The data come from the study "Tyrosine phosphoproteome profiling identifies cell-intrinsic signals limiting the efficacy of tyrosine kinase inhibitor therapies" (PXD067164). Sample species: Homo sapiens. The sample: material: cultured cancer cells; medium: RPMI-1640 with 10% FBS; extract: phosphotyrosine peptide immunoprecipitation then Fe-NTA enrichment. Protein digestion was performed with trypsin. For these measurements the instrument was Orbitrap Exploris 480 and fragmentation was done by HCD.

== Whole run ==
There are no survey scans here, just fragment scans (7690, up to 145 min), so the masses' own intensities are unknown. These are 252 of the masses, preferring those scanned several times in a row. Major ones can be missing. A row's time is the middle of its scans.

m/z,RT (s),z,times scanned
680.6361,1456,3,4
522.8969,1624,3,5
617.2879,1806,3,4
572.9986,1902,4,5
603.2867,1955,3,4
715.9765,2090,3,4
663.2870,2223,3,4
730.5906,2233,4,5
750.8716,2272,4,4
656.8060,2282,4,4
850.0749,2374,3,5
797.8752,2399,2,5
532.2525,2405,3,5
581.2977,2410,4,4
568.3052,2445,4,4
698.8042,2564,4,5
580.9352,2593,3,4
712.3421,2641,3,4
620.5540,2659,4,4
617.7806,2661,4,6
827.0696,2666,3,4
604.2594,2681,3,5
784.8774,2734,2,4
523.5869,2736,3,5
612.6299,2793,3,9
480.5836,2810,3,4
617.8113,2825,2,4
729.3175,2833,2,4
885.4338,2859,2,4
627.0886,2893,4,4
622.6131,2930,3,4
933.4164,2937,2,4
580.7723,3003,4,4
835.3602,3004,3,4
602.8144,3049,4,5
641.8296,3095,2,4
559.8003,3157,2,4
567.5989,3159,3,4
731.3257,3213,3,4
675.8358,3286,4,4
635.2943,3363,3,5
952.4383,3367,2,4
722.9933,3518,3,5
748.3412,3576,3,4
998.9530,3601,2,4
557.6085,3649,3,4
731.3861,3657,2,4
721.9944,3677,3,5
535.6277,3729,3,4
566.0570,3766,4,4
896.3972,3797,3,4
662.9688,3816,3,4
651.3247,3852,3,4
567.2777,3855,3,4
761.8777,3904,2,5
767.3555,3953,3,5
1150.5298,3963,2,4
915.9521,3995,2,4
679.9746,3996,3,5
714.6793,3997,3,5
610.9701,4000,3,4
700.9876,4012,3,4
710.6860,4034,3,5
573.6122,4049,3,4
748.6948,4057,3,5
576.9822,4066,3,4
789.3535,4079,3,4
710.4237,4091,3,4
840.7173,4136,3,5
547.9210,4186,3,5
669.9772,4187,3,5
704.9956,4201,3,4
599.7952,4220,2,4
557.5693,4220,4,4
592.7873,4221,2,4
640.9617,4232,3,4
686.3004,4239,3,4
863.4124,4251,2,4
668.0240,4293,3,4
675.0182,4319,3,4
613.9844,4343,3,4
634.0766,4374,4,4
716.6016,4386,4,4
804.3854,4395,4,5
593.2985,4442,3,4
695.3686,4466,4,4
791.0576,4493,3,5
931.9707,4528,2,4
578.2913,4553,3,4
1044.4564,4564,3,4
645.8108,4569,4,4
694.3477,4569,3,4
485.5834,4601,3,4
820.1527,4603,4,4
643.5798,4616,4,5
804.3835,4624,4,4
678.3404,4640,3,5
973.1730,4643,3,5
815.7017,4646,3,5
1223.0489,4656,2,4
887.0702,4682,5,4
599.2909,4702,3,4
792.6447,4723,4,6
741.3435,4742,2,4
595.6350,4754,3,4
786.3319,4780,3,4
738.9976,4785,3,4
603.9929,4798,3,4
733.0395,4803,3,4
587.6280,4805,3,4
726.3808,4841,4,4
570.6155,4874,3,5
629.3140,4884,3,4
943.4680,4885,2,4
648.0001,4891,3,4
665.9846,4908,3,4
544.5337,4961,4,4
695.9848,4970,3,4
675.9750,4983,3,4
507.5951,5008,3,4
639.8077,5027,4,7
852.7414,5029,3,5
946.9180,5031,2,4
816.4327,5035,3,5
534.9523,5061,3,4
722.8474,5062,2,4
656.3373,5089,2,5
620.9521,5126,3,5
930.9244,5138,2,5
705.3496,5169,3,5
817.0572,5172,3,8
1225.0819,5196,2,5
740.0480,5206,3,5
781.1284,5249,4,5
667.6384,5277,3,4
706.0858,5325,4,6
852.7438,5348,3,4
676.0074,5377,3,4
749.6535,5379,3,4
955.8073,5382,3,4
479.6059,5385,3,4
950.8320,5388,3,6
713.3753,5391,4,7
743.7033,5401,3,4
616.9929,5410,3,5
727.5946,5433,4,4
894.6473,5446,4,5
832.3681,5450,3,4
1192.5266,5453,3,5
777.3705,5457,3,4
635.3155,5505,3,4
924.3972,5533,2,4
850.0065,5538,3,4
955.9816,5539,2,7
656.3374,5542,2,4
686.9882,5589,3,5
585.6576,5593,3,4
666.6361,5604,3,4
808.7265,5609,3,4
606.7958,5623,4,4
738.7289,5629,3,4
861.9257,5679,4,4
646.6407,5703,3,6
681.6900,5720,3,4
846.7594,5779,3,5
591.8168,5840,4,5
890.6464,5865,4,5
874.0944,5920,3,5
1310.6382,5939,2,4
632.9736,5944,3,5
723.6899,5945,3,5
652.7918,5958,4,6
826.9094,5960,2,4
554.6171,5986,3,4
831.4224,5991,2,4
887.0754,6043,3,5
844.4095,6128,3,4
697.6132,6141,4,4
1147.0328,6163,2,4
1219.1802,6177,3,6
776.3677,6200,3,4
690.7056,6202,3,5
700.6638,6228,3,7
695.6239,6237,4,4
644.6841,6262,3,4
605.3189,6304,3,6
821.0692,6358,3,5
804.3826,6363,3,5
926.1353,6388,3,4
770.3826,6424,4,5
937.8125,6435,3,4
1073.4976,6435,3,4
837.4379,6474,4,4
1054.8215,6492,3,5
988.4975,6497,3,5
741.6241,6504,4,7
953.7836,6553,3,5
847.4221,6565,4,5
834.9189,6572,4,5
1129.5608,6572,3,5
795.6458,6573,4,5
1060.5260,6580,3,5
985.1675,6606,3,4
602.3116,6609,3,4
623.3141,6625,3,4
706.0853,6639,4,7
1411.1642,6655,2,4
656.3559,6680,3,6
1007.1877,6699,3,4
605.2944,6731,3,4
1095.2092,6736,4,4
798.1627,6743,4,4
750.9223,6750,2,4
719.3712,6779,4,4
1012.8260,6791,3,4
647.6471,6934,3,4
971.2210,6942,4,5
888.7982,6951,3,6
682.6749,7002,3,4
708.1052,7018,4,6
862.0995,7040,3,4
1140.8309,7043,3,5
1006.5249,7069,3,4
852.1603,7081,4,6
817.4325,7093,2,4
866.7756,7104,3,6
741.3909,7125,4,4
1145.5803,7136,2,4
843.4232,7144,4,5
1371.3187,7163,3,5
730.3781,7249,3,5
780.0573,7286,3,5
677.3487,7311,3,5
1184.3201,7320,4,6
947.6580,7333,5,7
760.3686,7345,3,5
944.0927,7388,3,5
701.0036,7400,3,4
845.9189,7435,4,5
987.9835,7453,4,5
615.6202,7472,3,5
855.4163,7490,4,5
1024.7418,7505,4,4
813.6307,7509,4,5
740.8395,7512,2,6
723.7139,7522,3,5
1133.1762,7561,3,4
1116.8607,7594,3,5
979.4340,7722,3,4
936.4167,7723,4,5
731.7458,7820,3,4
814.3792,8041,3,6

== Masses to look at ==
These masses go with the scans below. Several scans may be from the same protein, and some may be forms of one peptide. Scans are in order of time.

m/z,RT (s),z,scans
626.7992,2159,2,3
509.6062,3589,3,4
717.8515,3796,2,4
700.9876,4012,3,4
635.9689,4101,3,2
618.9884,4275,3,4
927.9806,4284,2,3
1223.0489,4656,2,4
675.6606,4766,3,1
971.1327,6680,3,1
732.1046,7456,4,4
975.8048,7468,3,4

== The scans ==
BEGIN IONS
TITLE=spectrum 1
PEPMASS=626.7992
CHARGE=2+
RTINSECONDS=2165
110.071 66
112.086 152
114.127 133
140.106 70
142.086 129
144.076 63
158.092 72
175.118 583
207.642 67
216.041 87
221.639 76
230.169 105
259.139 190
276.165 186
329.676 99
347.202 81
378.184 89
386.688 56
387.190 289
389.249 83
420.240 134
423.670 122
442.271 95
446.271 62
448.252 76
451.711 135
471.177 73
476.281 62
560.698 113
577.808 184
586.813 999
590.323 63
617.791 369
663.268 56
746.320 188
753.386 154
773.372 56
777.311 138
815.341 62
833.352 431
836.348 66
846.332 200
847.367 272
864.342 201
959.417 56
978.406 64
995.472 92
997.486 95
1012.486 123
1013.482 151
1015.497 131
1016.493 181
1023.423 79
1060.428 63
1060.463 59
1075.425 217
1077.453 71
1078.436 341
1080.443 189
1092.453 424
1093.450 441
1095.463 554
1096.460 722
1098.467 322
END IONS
Sequence: [TMTpro]-DY[Phospho]NSLTR
Estimated confidence: 99%
Source protein: Integrin beta-4 (ITGB4, P16144)
Peaks accounted for: {"imm. R-NH3": 112.086, "y1-NH3": 158.092, "y1": 175.118, "imm. Y(ph)": 216.041, "y2-NH3": 259.139, "y2": 276.165, "y3": 389.249, "b1": 420.240, "y4": 476.281, "precursor-H3PO4++": 577.808, "y5": 590.323, "precursor-H2O++": 617.791, "b2": 663.268, "b3": 777.311, "y6-H2O": 815.341, "y6": 833.352, "a4": 836.348, "b4-H2O": 846.332, "b4": 864.342, "b5-H2O": 959.417, "b6-H2O": 1060.463}

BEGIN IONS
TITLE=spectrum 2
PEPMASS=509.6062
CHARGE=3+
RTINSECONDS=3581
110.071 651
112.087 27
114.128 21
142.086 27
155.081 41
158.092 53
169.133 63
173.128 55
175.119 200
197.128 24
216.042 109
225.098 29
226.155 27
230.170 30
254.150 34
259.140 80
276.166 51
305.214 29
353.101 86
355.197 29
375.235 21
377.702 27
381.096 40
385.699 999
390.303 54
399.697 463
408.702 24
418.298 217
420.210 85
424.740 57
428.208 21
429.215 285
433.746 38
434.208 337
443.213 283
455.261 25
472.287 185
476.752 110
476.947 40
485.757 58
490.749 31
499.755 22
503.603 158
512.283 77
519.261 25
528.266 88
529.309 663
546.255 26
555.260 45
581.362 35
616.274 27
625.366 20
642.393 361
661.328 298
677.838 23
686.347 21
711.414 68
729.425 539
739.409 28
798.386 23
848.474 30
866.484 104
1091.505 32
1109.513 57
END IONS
Sequence: [TMTpro]-LY[Phospho]HSLGPVTR
Estimated confidence: 99%
Source protein: Ras-specific guanine nucleotide-releasing factor RalGPS2 (RALGPS2, Q86X27)
Peaks accounted for: {"imm. H": 110.071, "imm. R-NH3": 112.087, "int. GP": 155.081, "y1-NH3": 158.092, "int. PV-CO": 169.133, "y1": 175.119, "int. PV": 197.128, "imm. Y(ph)": 216.042, "int. HS": 225.098, "int. GPV": 254.150, "y2-NH3": 259.140, "y2": 276.166, "intact tag": 305.214, "int. Y[Phospho]H-CO": 353.101, "int. SLGP": 355.197, "y3": 375.235, "int. Y[Phospho]H": 381.096, "a1": 390.303, "b3++": 399.697, "b1": 418.298, "y8-H2O++": 424.740, "y8++": 433.746, "b4-H2O++": 434.208, "b4++": 443.213, "y4-NH3": 455.261, "y4": 472.287, "precursor-H3PO4+++": 476.947, "b5-H2O++": 490.749, "b5++": 499.755, "precursor-H2O+++": 503.603, "y5-NH3": 512.283, "b6-H2O++": 519.261, "b6++": 528.266, "y5": 529.309, "y9-H2O++": 546.255, "y9++": 555.260, "y6-NH3": 625.366, "y6": 642.393, "b2": 661.328, "y7-H2O": 711.414, "y7": 729.425, "b3": 798.386, "y8-H2O": 848.474, "y8": 866.484, "y9-H2O": 1091.505, "y9": 1109.513}

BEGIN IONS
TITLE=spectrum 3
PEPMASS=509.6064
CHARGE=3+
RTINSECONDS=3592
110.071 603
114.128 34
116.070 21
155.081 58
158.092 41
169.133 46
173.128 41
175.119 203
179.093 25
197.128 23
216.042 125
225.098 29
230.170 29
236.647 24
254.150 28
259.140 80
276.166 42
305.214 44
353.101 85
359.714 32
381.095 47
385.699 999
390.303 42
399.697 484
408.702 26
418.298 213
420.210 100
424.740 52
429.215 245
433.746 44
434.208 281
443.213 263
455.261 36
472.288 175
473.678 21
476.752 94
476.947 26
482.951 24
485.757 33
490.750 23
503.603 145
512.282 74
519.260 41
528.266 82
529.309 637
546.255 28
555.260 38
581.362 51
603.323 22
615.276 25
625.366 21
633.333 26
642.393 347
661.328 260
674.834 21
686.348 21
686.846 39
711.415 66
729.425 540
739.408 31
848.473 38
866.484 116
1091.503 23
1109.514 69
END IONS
Same precursor as scan 2 and at about the same time. Recurring here: that scan's y4, y5, y6, y7, y8, y8++, y9 and y9++.
Sequence: [TMTpro]-LY[Phospho]HSLGPVTR
Estimated confidence: 99%
Source protein: Ras-specific guanine nucleotide-releasing factor RalGPS2 (RALGPS2, Q86X27)
Peaks accounted for: {"imm. H": 110.071, "int. GP": 155.081, "y1-NH3": 158.092, "int. PV-CO": 169.133, "y1": 175.119, "int. PV": 197.128, "imm. Y(ph)": 216.042, "int. HS": 225.098, "y4++": 236.647, "int. GPV": 254.150, "y2-NH3": 259.140, "y2": 276.166, "intact tag": 305.214, "int. Y[Phospho]H-CO": 353.101, "int. Y[Phospho]H": 381.095, "a1": 390.303, "b3++": 399.697, "b1": 418.298, "y8-H2O++": 424.740, "y8++": 433.746, "b4-H2O++": 434.208, "b4++": 443.213, "y4-NH3": 455.261, "y4": 472.288, "precursor-H3PO4+++": 476.947, "b5-H2O++": 490.750, "precursor-H2O+++": 503.603, "y5-NH3": 512.282, "b6-H2O++": 519.260, "b6++": 528.266, "y5": 529.309, "y9-H2O++": 546.255, "y9++": 555.260, "y6-NH3": 625.366, "a2": 633.333, "y6": 642.393, "b2": 661.328, "y7-H2O": 711.415, "y7": 729.425, "y8-H2O": 848.473, "y8": 866.484, "y9-H2O": 1091.503, "y9": 1109.514}

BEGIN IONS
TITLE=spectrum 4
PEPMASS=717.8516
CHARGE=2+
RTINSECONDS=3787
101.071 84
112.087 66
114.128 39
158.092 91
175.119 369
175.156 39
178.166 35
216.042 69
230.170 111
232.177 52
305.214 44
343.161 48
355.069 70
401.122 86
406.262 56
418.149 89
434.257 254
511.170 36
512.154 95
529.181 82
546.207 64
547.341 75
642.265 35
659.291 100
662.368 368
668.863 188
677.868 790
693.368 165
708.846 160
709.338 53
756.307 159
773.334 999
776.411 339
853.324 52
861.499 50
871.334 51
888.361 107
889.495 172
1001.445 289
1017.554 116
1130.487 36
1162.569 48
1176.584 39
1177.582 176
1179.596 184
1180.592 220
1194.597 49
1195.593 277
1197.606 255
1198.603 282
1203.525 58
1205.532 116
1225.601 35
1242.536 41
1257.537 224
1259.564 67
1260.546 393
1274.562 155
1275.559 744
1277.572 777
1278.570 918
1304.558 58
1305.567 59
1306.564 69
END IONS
Sequence: [TMTpro]-ELDNLQY[Phospho]R
Estimated confidence: 99%
Source protein: Serine/threonine-protein kinase TAO1 (TAOK1, Q7L7X3) (or a close relative)
Peaks accounted for: {"imm. Q": 101.071, "imm. R-NH3": 112.087, "y1-NH3": 158.092, "y1": 175.119, "imm. Y(ph)": 216.042, "intact tag": 305.214, "int. LDN": 343.161, "y2-NH3": 401.122, "a1": 406.262, "y2": 418.149, "b1": 434.257, "y3-NH3": 529.181, "y3": 546.207, "b2": 547.341, "y4-NH3": 642.265, "y4": 659.291, "b3": 662.368, "precursor-H3PO4++": 668.863, "precursor-H2O++": 708.846, "precursor-NH3++": 709.338, "y5-NH3": 756.307, "y5": 773.334, "b4": 776.411, "a5": 861.499, "y6-NH3": 871.334, "y6": 888.361, "b5": 889.495, "y7": 1001.445, "b6": 1017.554}

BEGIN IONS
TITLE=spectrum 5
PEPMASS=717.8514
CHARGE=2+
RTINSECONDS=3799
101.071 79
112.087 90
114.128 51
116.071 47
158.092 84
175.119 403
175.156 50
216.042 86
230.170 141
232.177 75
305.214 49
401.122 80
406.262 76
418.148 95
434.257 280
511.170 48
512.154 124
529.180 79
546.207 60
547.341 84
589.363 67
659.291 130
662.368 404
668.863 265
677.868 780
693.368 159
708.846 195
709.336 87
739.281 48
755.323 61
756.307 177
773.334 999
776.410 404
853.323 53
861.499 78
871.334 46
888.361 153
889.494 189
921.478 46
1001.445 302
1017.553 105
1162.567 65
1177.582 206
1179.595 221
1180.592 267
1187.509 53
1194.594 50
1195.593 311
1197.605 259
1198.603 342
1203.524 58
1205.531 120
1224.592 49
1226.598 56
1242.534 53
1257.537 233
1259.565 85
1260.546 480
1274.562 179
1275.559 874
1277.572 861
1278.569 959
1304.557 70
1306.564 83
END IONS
Same precursor as scan 4 and at about the same time. Recurring here: that scan's b6, y1, y2, y3, y4, y5, y6 and y7.
Sequence: [TMTpro]-ELDNLQY[Phospho]R
Estimated confidence: 99%
Source protein: Serine/threonine-protein kinase TAO1 (TAOK1, Q7L7X3) (or a close relative)
Peaks accounted for: {"imm. Q": 101.071, "imm. R-NH3": 112.087, "y1-NH3": 158.092, "y1": 175.119, "imm. Y(ph)": 216.042, "intact tag": 305.214, "y2-NH3": 401.122, "a1": 406.262, "y2": 418.148, "b1": 434.257, "y3-NH3": 529.180, "y3": 546.207, "b2": 547.341, "y4": 659.291, "b3": 662.368, "precursor-H3PO4++": 668.863, "precursor-H2O++": 708.846, "precursor-NH3++": 709.336, "y5-NH3": 756.307, "y5": 773.334, "b4": 776.410, "a5": 861.499, "y6-NH3": 871.334, "y6": 888.361, "b5": 889.494, "y7": 1001.445, "b6": 1017.553}

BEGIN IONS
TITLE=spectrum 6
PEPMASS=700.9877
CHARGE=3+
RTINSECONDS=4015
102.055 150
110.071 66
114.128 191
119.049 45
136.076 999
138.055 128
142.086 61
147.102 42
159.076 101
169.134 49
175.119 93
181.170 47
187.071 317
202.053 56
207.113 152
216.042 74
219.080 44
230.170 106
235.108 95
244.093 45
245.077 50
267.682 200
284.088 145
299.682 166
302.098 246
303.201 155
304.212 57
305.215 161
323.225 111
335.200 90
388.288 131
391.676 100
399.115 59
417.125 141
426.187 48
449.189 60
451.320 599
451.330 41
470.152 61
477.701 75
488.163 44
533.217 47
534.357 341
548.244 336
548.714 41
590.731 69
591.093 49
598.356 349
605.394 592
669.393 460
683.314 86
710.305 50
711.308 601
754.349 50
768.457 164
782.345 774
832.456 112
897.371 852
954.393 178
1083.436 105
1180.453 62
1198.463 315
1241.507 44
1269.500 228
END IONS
Sequence: [TMTpro]-Y[Phospho]YADGEDAYAM[Oxidation]K[TMTpro]
Estimated confidence: 99%
Source protein: N-alpha-acetyltransferase 10 (NAA10, P41227) (or a close relative)
Peaks accounted for: {"imm. E": 102.055, "imm. Y": 136.076, "int. AD-CO": 159.076, "int. AD": 187.071, "int. YA-CO": 207.113, "imm. Y(ph)": 216.042, "int. AM[Oxidation]": 219.080, "int. YA": 235.108, "int. ADG": 244.093, "int. ED": 245.077, "y2-CH4SO++": 267.682, "int. DGE-H2O": 284.088, "y2++": 299.682, "int. DGE": 302.098, "y3-CH4SO++": 303.201, "intact tag": 305.215, "y3++": 335.200, "int. DGED": 417.125, "y1": 451.320, "y2-CH4SO": 534.357, "b1": 548.244, "y2": 598.356, "y3-CH4SO": 605.394, "y3": 669.393, "a2": 683.314, "b2": 711.308, "a3": 754.349, "y4-CH4SO": 768.457, "b3": 782.345, "y4": 832.456, "b4": 897.371, "b5": 954.393, "b6": 1083.436, "b7-H2O": 1180.453, "b7": 1198.463, "a8": 1241.507, "b8": 1269.500}

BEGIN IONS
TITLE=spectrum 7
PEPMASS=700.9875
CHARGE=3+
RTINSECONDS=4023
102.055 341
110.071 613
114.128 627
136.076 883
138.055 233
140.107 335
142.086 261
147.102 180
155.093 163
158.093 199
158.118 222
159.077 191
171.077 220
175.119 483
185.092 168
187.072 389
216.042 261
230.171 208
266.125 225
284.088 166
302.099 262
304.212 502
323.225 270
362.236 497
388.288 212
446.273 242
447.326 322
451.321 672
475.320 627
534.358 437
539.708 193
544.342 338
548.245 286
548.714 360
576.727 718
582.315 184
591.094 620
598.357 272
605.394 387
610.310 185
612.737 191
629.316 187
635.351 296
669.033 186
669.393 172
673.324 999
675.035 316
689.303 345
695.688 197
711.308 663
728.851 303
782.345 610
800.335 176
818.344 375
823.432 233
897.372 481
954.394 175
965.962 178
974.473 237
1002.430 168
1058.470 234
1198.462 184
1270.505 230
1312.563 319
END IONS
Same precursor as scan 6 and at about the same time. The peaks in common include scan 6's b2, b3, b4, b5, b7, y1, y2 and y3.
Sequence: [TMTpro]-Y[Phospho]YADGEDAYAM[Oxidation]K[TMTpro]
Estimated confidence: 85%
Other candidates: [TMTpro]-YY[Phospho]ADGEDAYAM[Oxidation]K[TMTpro] (10%)
The fragments leave the site open.
Source protein: N-alpha-acetyltransferase 10 (NAA10, P41227) (or a close relative)
Fragments explained for the leading candidate: {"imm. E": 102.055, "imm. Y": 136.076, "imm. Y(ph)": 216.042, "int. DGE-H2O": 284.088, "int. DGE": 302.099, "y1": 451.321, "y2-CH4SO": 534.358, "b1": 548.245, "y2": 598.357, "y3-CH4SO": 605.394, "y3": 669.393, "b2": 711.308, "b3": 782.345, "b4": 897.372, "b5": 954.394, "b7": 1198.462}

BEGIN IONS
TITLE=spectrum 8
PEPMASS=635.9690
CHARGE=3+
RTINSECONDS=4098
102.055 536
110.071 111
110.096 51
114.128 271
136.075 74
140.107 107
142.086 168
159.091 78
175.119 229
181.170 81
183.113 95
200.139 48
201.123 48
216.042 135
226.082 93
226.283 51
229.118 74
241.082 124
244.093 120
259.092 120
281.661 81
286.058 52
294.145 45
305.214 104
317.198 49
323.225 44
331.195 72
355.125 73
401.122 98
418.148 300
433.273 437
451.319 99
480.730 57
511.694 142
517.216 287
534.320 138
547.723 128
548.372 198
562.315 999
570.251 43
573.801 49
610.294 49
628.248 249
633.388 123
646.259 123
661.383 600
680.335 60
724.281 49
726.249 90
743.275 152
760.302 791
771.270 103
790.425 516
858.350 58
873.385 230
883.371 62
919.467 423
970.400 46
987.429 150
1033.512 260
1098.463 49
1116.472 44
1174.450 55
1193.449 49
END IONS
Sequence: [TMTpro]-QEVEENLNEVY[Phospho]R
Estimated confidence: 99%
Source protein: Integrin beta-4 (ITGB4, P16144)
Peaks accounted for: {"imm. E": 102.055, "imm. Y": 136.075, "y1": 175.119, "int. EV-CO": 201.123, "imm. Y(ph)": 216.042, "int. EN-H2O": 226.082, "int. EV": 229.118, "int. EE-H2O": 241.082, "int. EN": 244.093, "int. EE": 259.092, "intact tag": 305.214, "y2-NH3": 401.122, "y2": 418.148, "b1": 433.273, "y3": 517.216, "a2": 534.320, "b2": 562.315, "y4-H2O": 628.248, "a3": 633.388, "y4": 646.259, "b3": 661.383, "y5-NH3": 743.275, "y5": 760.302, "b4": 790.425, "y6": 873.385, "b5": 919.467, "y7-NH3": 970.400, "y7": 987.429, "b6": 1033.512, "y8-H2O": 1098.463, "y8": 1116.472}

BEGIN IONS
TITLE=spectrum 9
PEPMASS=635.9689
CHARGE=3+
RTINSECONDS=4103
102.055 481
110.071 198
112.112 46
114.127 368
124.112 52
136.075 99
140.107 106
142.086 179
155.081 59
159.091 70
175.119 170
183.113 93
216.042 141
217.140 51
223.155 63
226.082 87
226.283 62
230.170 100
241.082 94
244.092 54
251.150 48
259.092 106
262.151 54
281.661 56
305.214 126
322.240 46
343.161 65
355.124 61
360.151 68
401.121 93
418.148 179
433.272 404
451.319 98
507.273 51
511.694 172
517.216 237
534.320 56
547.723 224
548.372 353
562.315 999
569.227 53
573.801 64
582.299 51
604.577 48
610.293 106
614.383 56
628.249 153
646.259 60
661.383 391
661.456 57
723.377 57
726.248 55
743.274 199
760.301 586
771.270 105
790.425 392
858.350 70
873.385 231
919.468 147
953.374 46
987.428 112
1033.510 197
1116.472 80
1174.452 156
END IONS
Same precursor as scan 8 and at about the same time. The peaks in common include that scan's y1, y2, y3, y4, y5, y6, y7 and y8.
Sequence: [TMTpro]-QEVEENLNEVY[Phospho]R
Estimated confidence: 99%
Source protein: Integrin beta-4 (ITGB4, P16144)
Peaks accounted for: {"imm. E": 102.055, "imm. Y": 136.075, "y1": 175.119, "imm. Y(ph)": 216.042, "int. EN-H2O": 226.082, "int. EE-H2O": 241.082, "int. EN": 244.092, "int. EE": 259.092, "intact tag": 305.214, "int. NEV": 343.161, "y2-NH3": 401.121, "y2": 418.148, "b1": 433.272, "y3": 517.216, "a2": 534.320, "b2": 562.315, "y4-H2O": 628.249, "y4": 646.259, "b3": 661.383, "y5-NH3": 743.274, "y5": 760.301, "b4": 790.425, "y6": 873.385, "b5": 919.468, "y7": 987.428, "b6": 1033.510, "y8": 1116.472}

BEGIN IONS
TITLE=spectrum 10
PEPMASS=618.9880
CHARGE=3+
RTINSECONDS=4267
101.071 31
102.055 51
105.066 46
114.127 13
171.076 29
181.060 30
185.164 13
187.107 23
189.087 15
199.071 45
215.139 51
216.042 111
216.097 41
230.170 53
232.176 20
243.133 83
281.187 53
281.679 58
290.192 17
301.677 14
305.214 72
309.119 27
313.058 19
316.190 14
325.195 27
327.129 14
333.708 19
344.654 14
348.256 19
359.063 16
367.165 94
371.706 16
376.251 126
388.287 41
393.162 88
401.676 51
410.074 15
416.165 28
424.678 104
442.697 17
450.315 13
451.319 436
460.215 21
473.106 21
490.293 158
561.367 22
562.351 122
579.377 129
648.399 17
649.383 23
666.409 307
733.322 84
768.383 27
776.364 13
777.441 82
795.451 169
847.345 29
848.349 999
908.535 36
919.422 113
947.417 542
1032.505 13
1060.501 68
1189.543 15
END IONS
Sequence: [TMTpro]-ANY[Phospho]DVLESQK[TMTpro]
Estimated confidence: 99%
Source protein: 26S proteasome non-ATPase regulatory subunit 9 (PSMD9, O00233)
Peaks accounted for: {"imm. Q": 101.071, "imm. E": 102.055, "int. LE-CO": 215.139, "imm. Y(ph)": 216.042, "int. SQ": 216.097, "int. LE": 243.133, "y2-NH3++": 281.679, "y2++": 290.192, "intact tag": 305.214, "y3-NH3++": 325.195, "y3++": 333.708, "a1": 348.256, "int. Y[Phospho]D": 359.063, "b1": 376.251, "y1": 451.319, "int. NY[Phospho]D": 473.106, "b2": 490.293, "y2-H2O": 561.367, "y2-NH3": 562.351, "y2": 579.377, "y3-H2O": 648.399, "y3-NH3": 649.383, "y3": 666.409, "b3": 733.322, "y4-H2O": 777.441, "y4": 795.451, "b4": 848.349, "y5": 908.535, "a5": 919.422, "b5": 947.417, "a6": 1032.505, "b6": 1060.501, "b7": 1189.543}

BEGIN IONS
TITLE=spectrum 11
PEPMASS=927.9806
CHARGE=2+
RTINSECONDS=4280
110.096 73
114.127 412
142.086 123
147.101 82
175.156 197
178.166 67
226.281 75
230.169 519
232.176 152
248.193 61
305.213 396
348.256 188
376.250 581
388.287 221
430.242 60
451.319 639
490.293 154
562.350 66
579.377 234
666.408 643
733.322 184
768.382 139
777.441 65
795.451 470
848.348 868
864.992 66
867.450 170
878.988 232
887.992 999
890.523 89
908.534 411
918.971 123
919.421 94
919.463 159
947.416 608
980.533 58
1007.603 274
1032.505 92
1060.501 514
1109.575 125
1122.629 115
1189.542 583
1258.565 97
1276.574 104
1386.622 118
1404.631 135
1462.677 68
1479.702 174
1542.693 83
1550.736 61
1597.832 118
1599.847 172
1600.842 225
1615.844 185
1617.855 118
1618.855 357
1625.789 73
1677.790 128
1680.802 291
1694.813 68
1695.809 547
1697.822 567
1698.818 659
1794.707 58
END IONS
The same neutral mass as scan 10, in a different charge state and at about the same time. Recurring here: that scan's b5, b6, b7, y1, y2, y3, y4 and y5.
Sequence: [TMTpro]-ANY[Phospho]DVLESQK[TMTpro]
Estimated confidence: 99%
Source protein: 26S proteasome non-ATPase regulatory subunit 9 (PSMD9, O00233)
Peaks accounted for: {"intact tag": 305.213, "a1": 348.256, "b1": 376.250, "y1": 451.319, "b2": 490.293, "y2-NH3": 562.350, "y2": 579.377, "y3": 666.408, "b3": 733.322, "y4-H2O": 777.441, "y4": 795.451, "b4": 848.348, "precursor-H3PO4++": 878.988, "y5-H2O": 890.523, "y5": 908.534, "precursor-H2O++": 918.971, "a5": 919.421, "precursor-NH3++": 919.463, "b5": 947.416, "y6": 1007.603, "a6": 1032.505, "b6": 1060.501, "y7": 1122.629, "b7": 1189.542, "b8-H2O": 1258.565, "b8": 1276.574, "b9-H2O": 1386.622, "b9": 1404.631, "y9-NH3": 1462.677, "y9": 1479.702}

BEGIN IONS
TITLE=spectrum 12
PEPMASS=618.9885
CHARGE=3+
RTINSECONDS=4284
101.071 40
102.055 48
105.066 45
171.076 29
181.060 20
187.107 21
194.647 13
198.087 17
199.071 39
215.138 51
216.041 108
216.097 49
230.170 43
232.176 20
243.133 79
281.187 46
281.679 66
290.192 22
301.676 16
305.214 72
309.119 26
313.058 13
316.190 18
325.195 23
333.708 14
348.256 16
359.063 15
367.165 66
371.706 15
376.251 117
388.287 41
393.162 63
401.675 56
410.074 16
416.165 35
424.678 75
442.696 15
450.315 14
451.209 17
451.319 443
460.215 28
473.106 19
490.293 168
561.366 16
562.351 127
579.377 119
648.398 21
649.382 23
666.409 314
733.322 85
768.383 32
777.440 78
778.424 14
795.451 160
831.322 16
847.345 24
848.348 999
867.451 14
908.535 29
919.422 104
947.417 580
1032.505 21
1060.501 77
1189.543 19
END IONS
The same precursor as scan 10 and at about the same time. Shared peaks include scan 10's b7, y1, y2, y2++, y3, y3++, y4 and y5.
Sequence: [TMTpro]-ANY[Phospho]DVLESQK[TMTpro]
Estimated confidence: 99%
Source protein: 26S proteasome non-ATPase regulatory subunit 9 (PSMD9, O00233)
Peaks accounted for: {"imm. Q": 101.071, "imm. E": 102.055, "int. SQ-H2O": 198.087, "int. LE-CO": 215.138, "imm. Y(ph)": 216.041, "int. SQ": 216.097, "int. LE": 243.133, "y2-NH3++": 281.679, "y2++": 290.192, "intact tag": 305.214, "y3-NH3++": 325.195, "y3++": 333.708, "a1": 348.256, "int. Y[Phospho]D": 359.063, "b1": 376.251, "y1": 451.319, "int. NY[Phospho]D": 473.106, "b2": 490.293, "y2-H2O": 561.366, "y2-NH3": 562.351, "y2": 579.377, "y3-H2O": 648.398, "y3-NH3": 649.382, "y3": 666.409, "b3": 733.322, "y4-H2O": 777.440, "y4-NH3": 778.424, "y4": 795.451, "b4-NH3": 831.322, "b4": 848.348, "y5": 908.535, "a5": 919.422, "b5": 947.417, "a6": 1032.505, "b6": 1060.501, "b7": 1189.543}

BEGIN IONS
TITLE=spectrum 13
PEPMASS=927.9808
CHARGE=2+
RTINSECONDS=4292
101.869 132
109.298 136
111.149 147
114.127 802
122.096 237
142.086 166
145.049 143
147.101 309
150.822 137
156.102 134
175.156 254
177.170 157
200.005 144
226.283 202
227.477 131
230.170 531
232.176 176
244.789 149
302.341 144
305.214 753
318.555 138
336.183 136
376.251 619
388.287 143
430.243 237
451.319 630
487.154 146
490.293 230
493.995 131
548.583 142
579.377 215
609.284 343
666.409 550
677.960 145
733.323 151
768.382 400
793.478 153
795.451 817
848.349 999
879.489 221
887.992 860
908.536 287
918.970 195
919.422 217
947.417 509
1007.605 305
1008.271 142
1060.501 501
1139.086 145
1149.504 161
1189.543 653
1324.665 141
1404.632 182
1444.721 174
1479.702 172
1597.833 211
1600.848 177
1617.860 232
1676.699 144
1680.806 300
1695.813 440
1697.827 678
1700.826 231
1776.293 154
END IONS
The same precursor as scan 11 and at about the same time. Recurring here: that scan's b9, y1, y2, y3, y4, y5, y6 and y9.
Sequence: [TMTpro]-ANY[Phospho]DVLESQK[TMTpro]
Estimated confidence: 99%
Source protein: 26S proteasome non-ATPase regulatory subunit 9 (PSMD9, O00233)
Peaks accounted for: {"intact tag": 305.214, "b1": 376.251, "y1": 451.319, "b2": 490.293, "y2": 579.377, "y3": 666.409, "b3": 733.323, "y4": 795.451, "b4": 848.349, "y5": 908.536, "precursor-H2O++": 918.970, "a5": 919.422, "b5": 947.417, "y6": 1007.605, "b6": 1060.501, "b7": 1189.543, "b9": 1404.632, "y9": 1479.702}

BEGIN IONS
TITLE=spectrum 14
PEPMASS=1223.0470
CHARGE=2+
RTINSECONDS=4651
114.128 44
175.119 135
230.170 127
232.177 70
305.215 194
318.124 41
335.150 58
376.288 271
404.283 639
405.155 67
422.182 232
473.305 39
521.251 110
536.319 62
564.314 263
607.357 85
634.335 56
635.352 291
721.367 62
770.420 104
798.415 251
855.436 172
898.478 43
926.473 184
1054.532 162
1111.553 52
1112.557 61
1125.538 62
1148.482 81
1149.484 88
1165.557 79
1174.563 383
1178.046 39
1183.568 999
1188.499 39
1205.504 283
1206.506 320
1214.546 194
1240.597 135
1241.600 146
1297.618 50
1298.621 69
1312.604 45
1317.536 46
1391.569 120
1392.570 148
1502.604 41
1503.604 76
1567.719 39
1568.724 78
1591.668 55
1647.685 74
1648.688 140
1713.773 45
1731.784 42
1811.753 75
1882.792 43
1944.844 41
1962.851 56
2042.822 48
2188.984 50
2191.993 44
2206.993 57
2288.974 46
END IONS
Sequence: [TMTpro]-VC[Carbamidomethyl]AYGAQGEGPY[Phospho]SSLVSC[Carbamidomethyl]R
Estimated confidence: 99%
Source protein: Integrin beta-4 (ITGB4, P16144)
Peaks accounted for: {"y1": 175.119, "intact tag": 305.215, "y2-NH3": 318.124, "y2": 335.150, "a1": 376.288, "b1": 404.283, "y3-NH3": 405.155, "y3": 422.182, "y4": 521.251, "a2": 536.319, "b2": 564.314, "a3": 607.357, "y5": 634.335, "b3": 635.352, "y6": 721.367, "a4": 770.420, "b4": 798.415, "b5": 855.436, "a6": 898.478, "b6": 926.473, "b7": 1054.532, "b8": 1111.553, "b8 13C": 1112.557, "y9": 1148.482, "y9 13C": 1149.484, "y10": 1205.504, "y10 13C": 1206.506, "precursor-NH3++": 1214.546, "b9": 1240.597, "b9 13C": 1241.600, "b10": 1297.618, "b10 13C": 1298.621, "y12": 1391.569, "y12 13C": 1392.570, "y13-NH3": 1502.604, "y15": 1647.685, "y15 13C": 1648.688, "b14": 1811.753}

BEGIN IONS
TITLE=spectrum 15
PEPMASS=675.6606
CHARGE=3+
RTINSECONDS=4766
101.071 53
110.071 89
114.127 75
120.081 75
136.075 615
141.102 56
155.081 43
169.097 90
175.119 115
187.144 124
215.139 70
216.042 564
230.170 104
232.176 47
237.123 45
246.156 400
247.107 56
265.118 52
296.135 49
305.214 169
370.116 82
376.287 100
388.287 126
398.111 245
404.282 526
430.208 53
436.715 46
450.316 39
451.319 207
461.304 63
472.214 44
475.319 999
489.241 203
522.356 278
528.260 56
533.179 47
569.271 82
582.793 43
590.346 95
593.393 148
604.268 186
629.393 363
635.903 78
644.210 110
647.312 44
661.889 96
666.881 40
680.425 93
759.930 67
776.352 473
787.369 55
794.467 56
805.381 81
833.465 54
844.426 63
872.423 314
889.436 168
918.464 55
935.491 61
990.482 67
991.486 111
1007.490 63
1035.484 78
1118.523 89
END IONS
Sequence: [TMTpro]-VAPGY[Phospho]YTLTADQDAR
Estimated confidence: 99%
Source protein: Integrin beta-4 (ITGB4, P16144)
Peaks accounted for: {"imm. Q": 101.071, "imm. Y": 136.075, "int. AP-CO": 141.102, "int. PG": 155.081, "int. AP": 169.097, "y1": 175.119, "int. TL-CO": 187.144, "int. TL": 215.139, "imm. Y(ph)": 216.042, "int. YT-CO": 237.123, "y2": 246.156, "int. YT-H2O": 247.107, "int. YT": 265.118, "intact tag": 305.214, "a1": 376.287, "int. PGY[Phospho]": 398.111, "b1": 404.282, "y4-NH3": 472.214, "b2": 475.319, "y4": 489.241, "y5": 604.268, "b4": 629.393, "y7": 776.352, "a5": 844.426, "b5": 872.423, "y8": 889.436, "y9": 990.482, "a6": 1007.490, "b6": 1035.484, "b7-H2O": 1118.523}

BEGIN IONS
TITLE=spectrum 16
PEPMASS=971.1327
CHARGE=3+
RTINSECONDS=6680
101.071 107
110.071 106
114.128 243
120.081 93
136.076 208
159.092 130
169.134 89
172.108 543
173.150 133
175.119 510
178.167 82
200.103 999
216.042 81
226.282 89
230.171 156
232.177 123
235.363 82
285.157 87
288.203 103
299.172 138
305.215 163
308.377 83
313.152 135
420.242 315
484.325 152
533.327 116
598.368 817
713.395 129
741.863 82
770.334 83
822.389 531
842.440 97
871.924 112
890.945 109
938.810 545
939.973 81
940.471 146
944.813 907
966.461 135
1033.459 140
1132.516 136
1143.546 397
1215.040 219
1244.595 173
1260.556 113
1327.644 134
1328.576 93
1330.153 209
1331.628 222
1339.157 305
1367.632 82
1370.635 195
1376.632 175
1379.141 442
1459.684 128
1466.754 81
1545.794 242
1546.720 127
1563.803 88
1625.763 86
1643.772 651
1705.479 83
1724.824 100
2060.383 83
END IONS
Sequence: [TMTpro]-DLY[Phospho]QEWK[TMTpro]EC[Carbamidomethyl]EEDNPVIR
Estimated confidence: 99%
Source protein: Kinesin-like protein KIF13B (KIF13B, Q9NQT8)
Peaks accounted for: {"imm. Q": 101.071, "imm. Y": 136.076, "imm. W": 159.092, "y1": 175.119, "imm. Y(ph)": 216.042, "y2": 288.203, "intact tag": 305.215, "b1": 420.242, "y4": 484.325, "b2": 533.327, "y5": 598.368, "y6": 713.395, "y7": 842.440, "b8++": 890.945, "y12++": 939.973, "y12++ 13C": 940.471, "b5": 1033.459, "y10": 1260.556}

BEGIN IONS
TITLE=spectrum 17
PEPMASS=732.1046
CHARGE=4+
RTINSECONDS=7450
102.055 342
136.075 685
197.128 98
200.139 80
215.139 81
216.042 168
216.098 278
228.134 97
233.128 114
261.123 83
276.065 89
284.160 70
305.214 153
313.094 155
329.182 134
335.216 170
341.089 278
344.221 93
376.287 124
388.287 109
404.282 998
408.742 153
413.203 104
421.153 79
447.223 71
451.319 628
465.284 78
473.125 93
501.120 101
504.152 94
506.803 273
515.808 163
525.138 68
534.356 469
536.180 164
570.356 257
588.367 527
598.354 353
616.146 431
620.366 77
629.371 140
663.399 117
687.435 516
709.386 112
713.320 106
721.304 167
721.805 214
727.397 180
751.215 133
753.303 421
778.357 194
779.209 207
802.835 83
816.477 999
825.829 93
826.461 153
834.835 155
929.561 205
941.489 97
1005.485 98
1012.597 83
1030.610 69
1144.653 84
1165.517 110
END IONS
Sequence: [TMTpro]-VPSVELTNLYPY[Phospho]C[Carbamidomethyl]DYEM[Oxidation]K[TMTpro]
Estimated confidence: 55%
Other candidates: [TMTpro]-VPSVELTNLY[Phospho]PYC[Carbamidomethyl]DYEM[Oxidation]K[TMTpro] (45%)
The fragments leave the site open.
Source protein: Integrin beta-4 (ITGB4, P16144)
Fragments explained for the leading candidate: {"imm. E": 102.055, "imm. Y": 136.075, "int. LT-H2O": 197.128, "int. NL-CO": 200.139, "int. LT": 215.139, "imm. Y(ph)": 216.042, "int. TN": 216.098, "int. NL": 228.134, "int. YP-CO": 233.128, "int. YP": 261.123, "int. C[Carbamidomethyl]D": 276.065, "int. PSV": 284.160, "intact tag": 305.214, "int. PY[Phospho]-CO": 313.094, "int. LTN": 329.182, "int. PY[Phospho]": 341.089, "a1": 376.287, "b1": 404.282, "int. PSVE": 413.203, "y1": 451.319, "int. PY[Phospho]C[Carbamidomethyl]": 501.120, "int. YPY[Phospho]": 504.152, "y2-CH4SO": 534.356, "b3-H2O": 570.356, "b3": 588.367, "y2": 598.354, "int. PY[Phospho]C[Carbamidomethyl]D": 616.146, "y3-CH4SO": 663.399, "b4": 687.435, "y3-H2O": 709.386, "y8-CH4SO++": 721.304, "y8-CH4SO++ 13C": 721.805, "y3": 727.397, "y8++": 753.303, "int. PY[Phospho]C[Carbamidomethyl]DY": 779.209, "y9-CH4SO++": 802.835, "b5": 816.477, "y9-H2O++": 825.829, "y4-CH4SO": 826.461, "y9++": 834.835, "b6": 929.561, "y5-CH4SO": 941.489, "y5": 1005.485, "b7-H2O": 1012.597, "b7": 1030.610, "b8": 1144.653, "y6": 1165.517}

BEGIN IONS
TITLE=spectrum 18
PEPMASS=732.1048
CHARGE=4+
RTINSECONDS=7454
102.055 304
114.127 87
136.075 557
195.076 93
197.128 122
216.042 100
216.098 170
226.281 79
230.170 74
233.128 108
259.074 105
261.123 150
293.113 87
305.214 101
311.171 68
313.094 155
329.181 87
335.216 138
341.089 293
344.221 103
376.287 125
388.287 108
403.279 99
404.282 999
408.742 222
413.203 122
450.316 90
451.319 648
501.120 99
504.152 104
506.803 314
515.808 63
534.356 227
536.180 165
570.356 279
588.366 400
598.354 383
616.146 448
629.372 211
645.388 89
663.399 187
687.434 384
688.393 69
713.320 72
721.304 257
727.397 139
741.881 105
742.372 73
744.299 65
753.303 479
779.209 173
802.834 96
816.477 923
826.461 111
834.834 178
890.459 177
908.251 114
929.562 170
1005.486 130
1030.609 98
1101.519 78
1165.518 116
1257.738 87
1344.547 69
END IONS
Sequence: [TMTpro]-VPSVELTNLYPY[Phospho]C[Carbamidomethyl]DYEM[Oxidation]K[TMTpro]
Estimated confidence: 60%
Other candidates: [TMTpro]-VPSVELTNLY[Phospho]PYC[Carbamidomethyl]DYEM[Oxidation]K[TMTpro] (35%)
The fragments leave the site open.
Source protein: Integrin beta-4 (ITGB4, P16144)
Fragments explained for the leading candidate: {"imm. E": 102.055, "imm. Y": 136.075, "imm. Y(ph)": 216.042, "int. TN": 216.098, "int. YP-CO": 233.128, "int. YP": 261.123, "int. YE": 293.113, "intact tag": 305.214, "int. LTN-H2O": 311.171, "int. PY[Phospho]-CO": 313.094, "int. LTN": 329.181, "int. PY[Phospho]": 341.089, "a1": 376.287, "b1": 404.282, "int. PSVE": 413.203, "y1": 451.319, "int. PY[Phospho]C[Carbamidomethyl]": 501.120, "int. YPY[Phospho]": 504.152, "y2-CH4SO": 534.356, "b3-H2O": 570.356, "b3": 588.366, "y2": 598.354, "int. PY[Phospho]C[Carbamidomethyl]D": 616.146, "y3-CH4SO": 663.399, "b4": 687.434, "y8-CH4SO++": 721.304, "y3": 727.397, "y8-H2O++": 744.299, "y8++": 753.303, "int. PY[Phospho]C[Carbamidomethyl]DY": 779.209, "y9-CH4SO++": 802.834, "b5": 816.477, "y4-CH4SO": 826.461, "y9++": 834.834, "y4": 890.459, "int. PY[Phospho]C[Carbamidomethyl]DYE": 908.251, "b6": 929.562, "y5": 1005.486, "b7": 1030.609, "y6-CH4SO": 1101.519, "y6": 1165.518, "b9": 1257.738, "y7-CH4SO": 1344.547}

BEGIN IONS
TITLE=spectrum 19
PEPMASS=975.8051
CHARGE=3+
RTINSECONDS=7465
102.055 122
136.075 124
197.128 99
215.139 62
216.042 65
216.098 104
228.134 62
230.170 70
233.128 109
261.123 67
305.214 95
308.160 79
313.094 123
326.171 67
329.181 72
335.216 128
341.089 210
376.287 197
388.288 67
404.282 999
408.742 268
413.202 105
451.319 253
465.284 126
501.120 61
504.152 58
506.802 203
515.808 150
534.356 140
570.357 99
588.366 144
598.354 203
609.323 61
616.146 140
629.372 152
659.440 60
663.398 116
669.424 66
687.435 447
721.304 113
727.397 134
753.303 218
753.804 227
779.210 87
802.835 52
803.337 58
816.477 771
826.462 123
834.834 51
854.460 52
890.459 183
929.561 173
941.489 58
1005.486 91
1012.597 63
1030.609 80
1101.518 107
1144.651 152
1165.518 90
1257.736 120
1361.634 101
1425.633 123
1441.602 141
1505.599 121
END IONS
Sequence: [TMTpro]-VPSVELTNLYPY[Phospho]C[Carbamidomethyl]DYEM[Oxidation]K[TMTpro]
Estimated confidence: 90%
Other candidates: [TMTpro]-VPSVELTNLY[Phospho]PYC[Carbamidomethyl]DYEM[Oxidation]K[TMTpro] (10%)
The fragments leave the site open.
Source protein: Integrin beta-4 (ITGB4, P16144)
Fragments explained for the leading candidate: {"imm. E": 102.055, "imm. Y": 136.075, "int. LT-H2O": 197.128, "int. LT": 215.139, "imm. Y(ph)": 216.042, "int. TN": 216.098, "int. NL": 228.134, "int. YP-CO": 233.128, "int. YP": 261.123, "intact tag": 305.214, "int. PY[Phospho]-CO": 313.094, "int. LTN": 329.181, "int. PY[Phospho]": 341.089, "a1": 376.287, "b1": 404.282, "int. PSVE": 413.202, "y1": 451.319, "int. PY[Phospho]C[Carbamidomethyl]": 501.120, "int. YPY[Phospho]": 504.152, "y2-CH4SO": 534.356, "b3-H2O": 570.357, "b3": 588.366, "y2": 598.354, "int. PY[Phospho]C[Carbamidomethyl]D": 616.146, "a4": 659.440, "y3-CH4SO": 663.398, "b4-H2O": 669.424, "b4": 687.435, "y8-CH4SO++": 721.304, "y3": 727.397, "y8++": 753.303, "y8++ 13C": 753.804, "int. PY[Phospho]C[Carbamidomethyl]DY": 779.210, "y9-CH4SO++": 802.835, "y9-CH4SO++ 13C": 803.337, "b5": 816.477, "y4-CH4SO": 826.462, "y9++": 834.834, "y4": 890.459, "b6": 929.561, "y5-CH4SO": 941.489, "y5": 1005.486, "b7-H2O": 1012.597, "b7": 1030.609, "y6-CH4SO": 1101.518, "b8": 1144.651, "y6": 1165.518, "b9": 1257.736, "y8-CH4SO": 1441.602, "y8": 1505.599}

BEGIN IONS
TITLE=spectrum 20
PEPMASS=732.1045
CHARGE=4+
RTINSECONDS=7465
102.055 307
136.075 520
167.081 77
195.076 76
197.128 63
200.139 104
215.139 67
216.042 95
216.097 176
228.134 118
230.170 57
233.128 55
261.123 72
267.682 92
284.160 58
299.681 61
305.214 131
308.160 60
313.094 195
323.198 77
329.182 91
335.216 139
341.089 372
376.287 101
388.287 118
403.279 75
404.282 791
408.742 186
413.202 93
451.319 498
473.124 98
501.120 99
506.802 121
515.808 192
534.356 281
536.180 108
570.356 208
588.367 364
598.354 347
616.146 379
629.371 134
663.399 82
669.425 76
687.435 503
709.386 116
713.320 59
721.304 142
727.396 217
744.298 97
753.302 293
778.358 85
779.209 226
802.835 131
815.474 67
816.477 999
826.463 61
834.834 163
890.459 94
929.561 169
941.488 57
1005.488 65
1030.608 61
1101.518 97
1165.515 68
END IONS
Same neutral mass as scan 19, at another charge and at about the same time. Shared peaks include scan 19's y1, y2, y3, y4, y5, y6, y8++ and y9++.
Sequence: [TMTpro]-VPSVELTNLYPY[Phospho]C[Carbamidomethyl]DYEM[Oxidation]K[TMTpro]
Estimated confidence: 60%
Other candidates: [TMTpro]-VPSVELTNLY[Phospho]PYC[Carbamidomethyl]DYEM[Oxidation]K[TMTpro] (40%)
The fragments leave the site open.
Source protein: Integrin beta-4 (ITGB4, P16144)
Fragments explained for the leading candidate: {"imm. E": 102.055, "imm. Y": 136.075, "int. LT-H2O": 197.128, "int. NL-CO": 200.139, "int. LT": 215.139, "imm. Y(ph)": 216.042, "int. TN": 216.097, "int. NL": 228.134, "int. YP-CO": 233.128, "int. YP": 261.123, "y2-CH4SO++": 267.682, "int. PSV": 284.160, "y2++": 299.681, "intact tag": 305.214, "int. PY[Phospho]-CO": 313.094, "int. LTN": 329.182, "int. PY[Phospho]": 341.089, "a1": 376.287, "b1": 404.282, "int. PSVE": 413.202, "y1": 451.319, "int. PY[Phospho]C[Carbamidomethyl]": 501.120, "y2-CH4SO": 534.356, "b3-H2O": 570.356, "b3": 588.367, "y2": 598.354, "int. PY[Phospho]C[Carbamidomethyl]D": 616.146, "y3-CH4SO": 663.399, "b4-H2O": 669.425, "b4": 687.435, "y3-H2O": 709.386, "y8-CH4SO++": 721.304, "y3": 727.396, "y8-H2O++": 744.298, "y8++": 753.302, "int. PY[Phospho]C[Carbamidomethyl]DY": 779.209, "y9-CH4SO++": 802.835, "b5": 816.477, "y4-CH4SO": 826.463, "y9++": 834.834, "y4": 890.459, "b6": 929.561, "y5-CH4SO": 941.488, "y5": 1005.488, "b7": 1030.608, "y6-CH4SO": 1101.518, "y6": 1165.515}

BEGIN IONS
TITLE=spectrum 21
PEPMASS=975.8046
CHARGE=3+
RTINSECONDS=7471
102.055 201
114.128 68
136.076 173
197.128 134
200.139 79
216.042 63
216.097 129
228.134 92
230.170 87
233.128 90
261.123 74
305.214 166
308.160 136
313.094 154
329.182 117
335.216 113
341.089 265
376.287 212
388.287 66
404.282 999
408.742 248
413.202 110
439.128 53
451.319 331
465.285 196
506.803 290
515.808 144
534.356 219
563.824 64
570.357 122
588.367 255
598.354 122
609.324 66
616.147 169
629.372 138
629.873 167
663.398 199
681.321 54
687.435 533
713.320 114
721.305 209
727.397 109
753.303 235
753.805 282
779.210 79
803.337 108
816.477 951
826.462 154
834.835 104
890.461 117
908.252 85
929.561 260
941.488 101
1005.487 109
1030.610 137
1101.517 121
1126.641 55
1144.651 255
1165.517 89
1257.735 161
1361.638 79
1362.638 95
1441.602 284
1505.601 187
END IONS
Same precursor as scan 19 and at about the same time. Recurring here: scan 19's y2, y3, y4, y5, y6, y8, y8++ and y9++.
Sequence: [TMTpro]-VPSVELTNLYPY[Phospho]C[Carbamidomethyl]DYEM[Oxidation]K[TMTpro]
Estimated confidence: 90%
Other candidates: [TMTpro]-VPSVELTNLY[Phospho]PYC[Carbamidomethyl]DYEM[Oxidation]K[TMTpro] (5%)
The fragments leave the site open.
Source protein: Integrin beta-4 (ITGB4, P16144)
Fragments explained for the leading candidate: {"imm. E": 102.055, "imm. Y": 136.076, "int. NL-CO": 200.139, "imm. Y(ph)": 216.042, "int. TN": 216.097, "int. NL": 228.134, "int. YP-CO": 233.128, "int. YP": 261.123, "intact tag": 305.214, "int. PY[Phospho]-CO": 313.094, "int. LTN": 329.182, "int. PY[Phospho]": 341.089, "a1": 376.287, "b1": 404.282, "int. PSVE": 413.202, "int. C[Carbamidomethyl]DY": 439.128, "y1": 451.319, "y2-CH4SO": 534.356, "b3-H2O": 570.357, "b3": 588.367, "y2": 598.354, "int. PY[Phospho]C[Carbamidomethyl]D": 616.147, "y3-CH4SO": 663.398, "b4": 687.435, "y8-CH4SO++": 721.305, "y3": 727.397, "y8++": 753.303, "y8++ 13C": 753.805, "int. PY[Phospho]C[Carbamidomethyl]DY": 779.210, "b5": 816.477, "y4-CH4SO": 826.462, "y9++": 834.835, "y4": 890.461, "int. PY[Phospho]C[Carbamidomethyl]DYE": 908.252, "b6": 929.561, "y5-CH4SO": 941.488, "y5": 1005.487, "b7": 1030.610, "y6-CH4SO": 1101.517, "b8-H2O": 1126.641, "b8": 1144.651, "y6": 1165.517, "b9": 1257.735, "y8-CH4SO": 1441.602, "y8": 1505.601}

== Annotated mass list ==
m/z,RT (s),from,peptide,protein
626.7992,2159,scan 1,[TMTpro]-DY[Phospho]NSLTR,ITGB4
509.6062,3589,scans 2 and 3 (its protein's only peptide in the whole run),[TMTpro]-LY[Phospho]HSLGPVTR,RALGPS2 (rests on one peptide)
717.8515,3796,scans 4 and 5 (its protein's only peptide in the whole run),[TMTpro]-ELDNLQY[Phospho]R,TAOK1 (or a close relative) (rests on one peptide)
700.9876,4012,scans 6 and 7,[TMTpro]-Y[Phospho]YADGEDAYAM[Oxidation]K[TMTpro],NAA10 (or a close relative)
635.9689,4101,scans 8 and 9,[TMTpro]-QEVEENLNEVY[Phospho]R,ITGB4
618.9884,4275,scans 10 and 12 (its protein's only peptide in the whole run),[TMTpro]-ANY[Phospho]DVLESQK[TMTpro],PSMD9 (rests on one peptide)
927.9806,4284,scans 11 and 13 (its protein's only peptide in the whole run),[TMTpro]-ANY[Phospho]DVLESQK[TMTpro],PSMD9 (rests on one peptide)
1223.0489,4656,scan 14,[TMTpro]-VC[Carbamidomethyl]AYGAQGEGPY[Phospho]SSLVSC[Carbamidomethyl]R,ITGB4
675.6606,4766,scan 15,[TMTpro]-VAPGY[Phospho]YTLTADQDAR,ITGB4
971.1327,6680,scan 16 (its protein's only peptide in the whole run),[TMTpro]-DLY[Phospho]QEWK[TMTpro]EC[Carbamidomethyl]EEDNPVIR,KIF13B (rests on one peptide)
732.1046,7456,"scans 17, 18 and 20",[TMTpro]-VPSVELTNLYPY[Phospho]C[Carbamidomethyl]DYEM[Oxidation]K[TMTpro] (site uncertain),ITGB4
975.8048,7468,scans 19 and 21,[TMTpro]-VPSVELTNLYPY[Phospho]C[Carbamidomethyl]DYEM[Oxidation]K[TMTpro] (site uncertain),ITGB4

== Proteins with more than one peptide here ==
- Scans 1, 8, 9, 14, 15, 17, 18, 19, 20 and 21: 5 peptides of Integrin beta-4 (ITGB4, P16144). These scans cover residues 845-856, 916-930, 1178-1214 and 1491-1497 of its 1822 residues.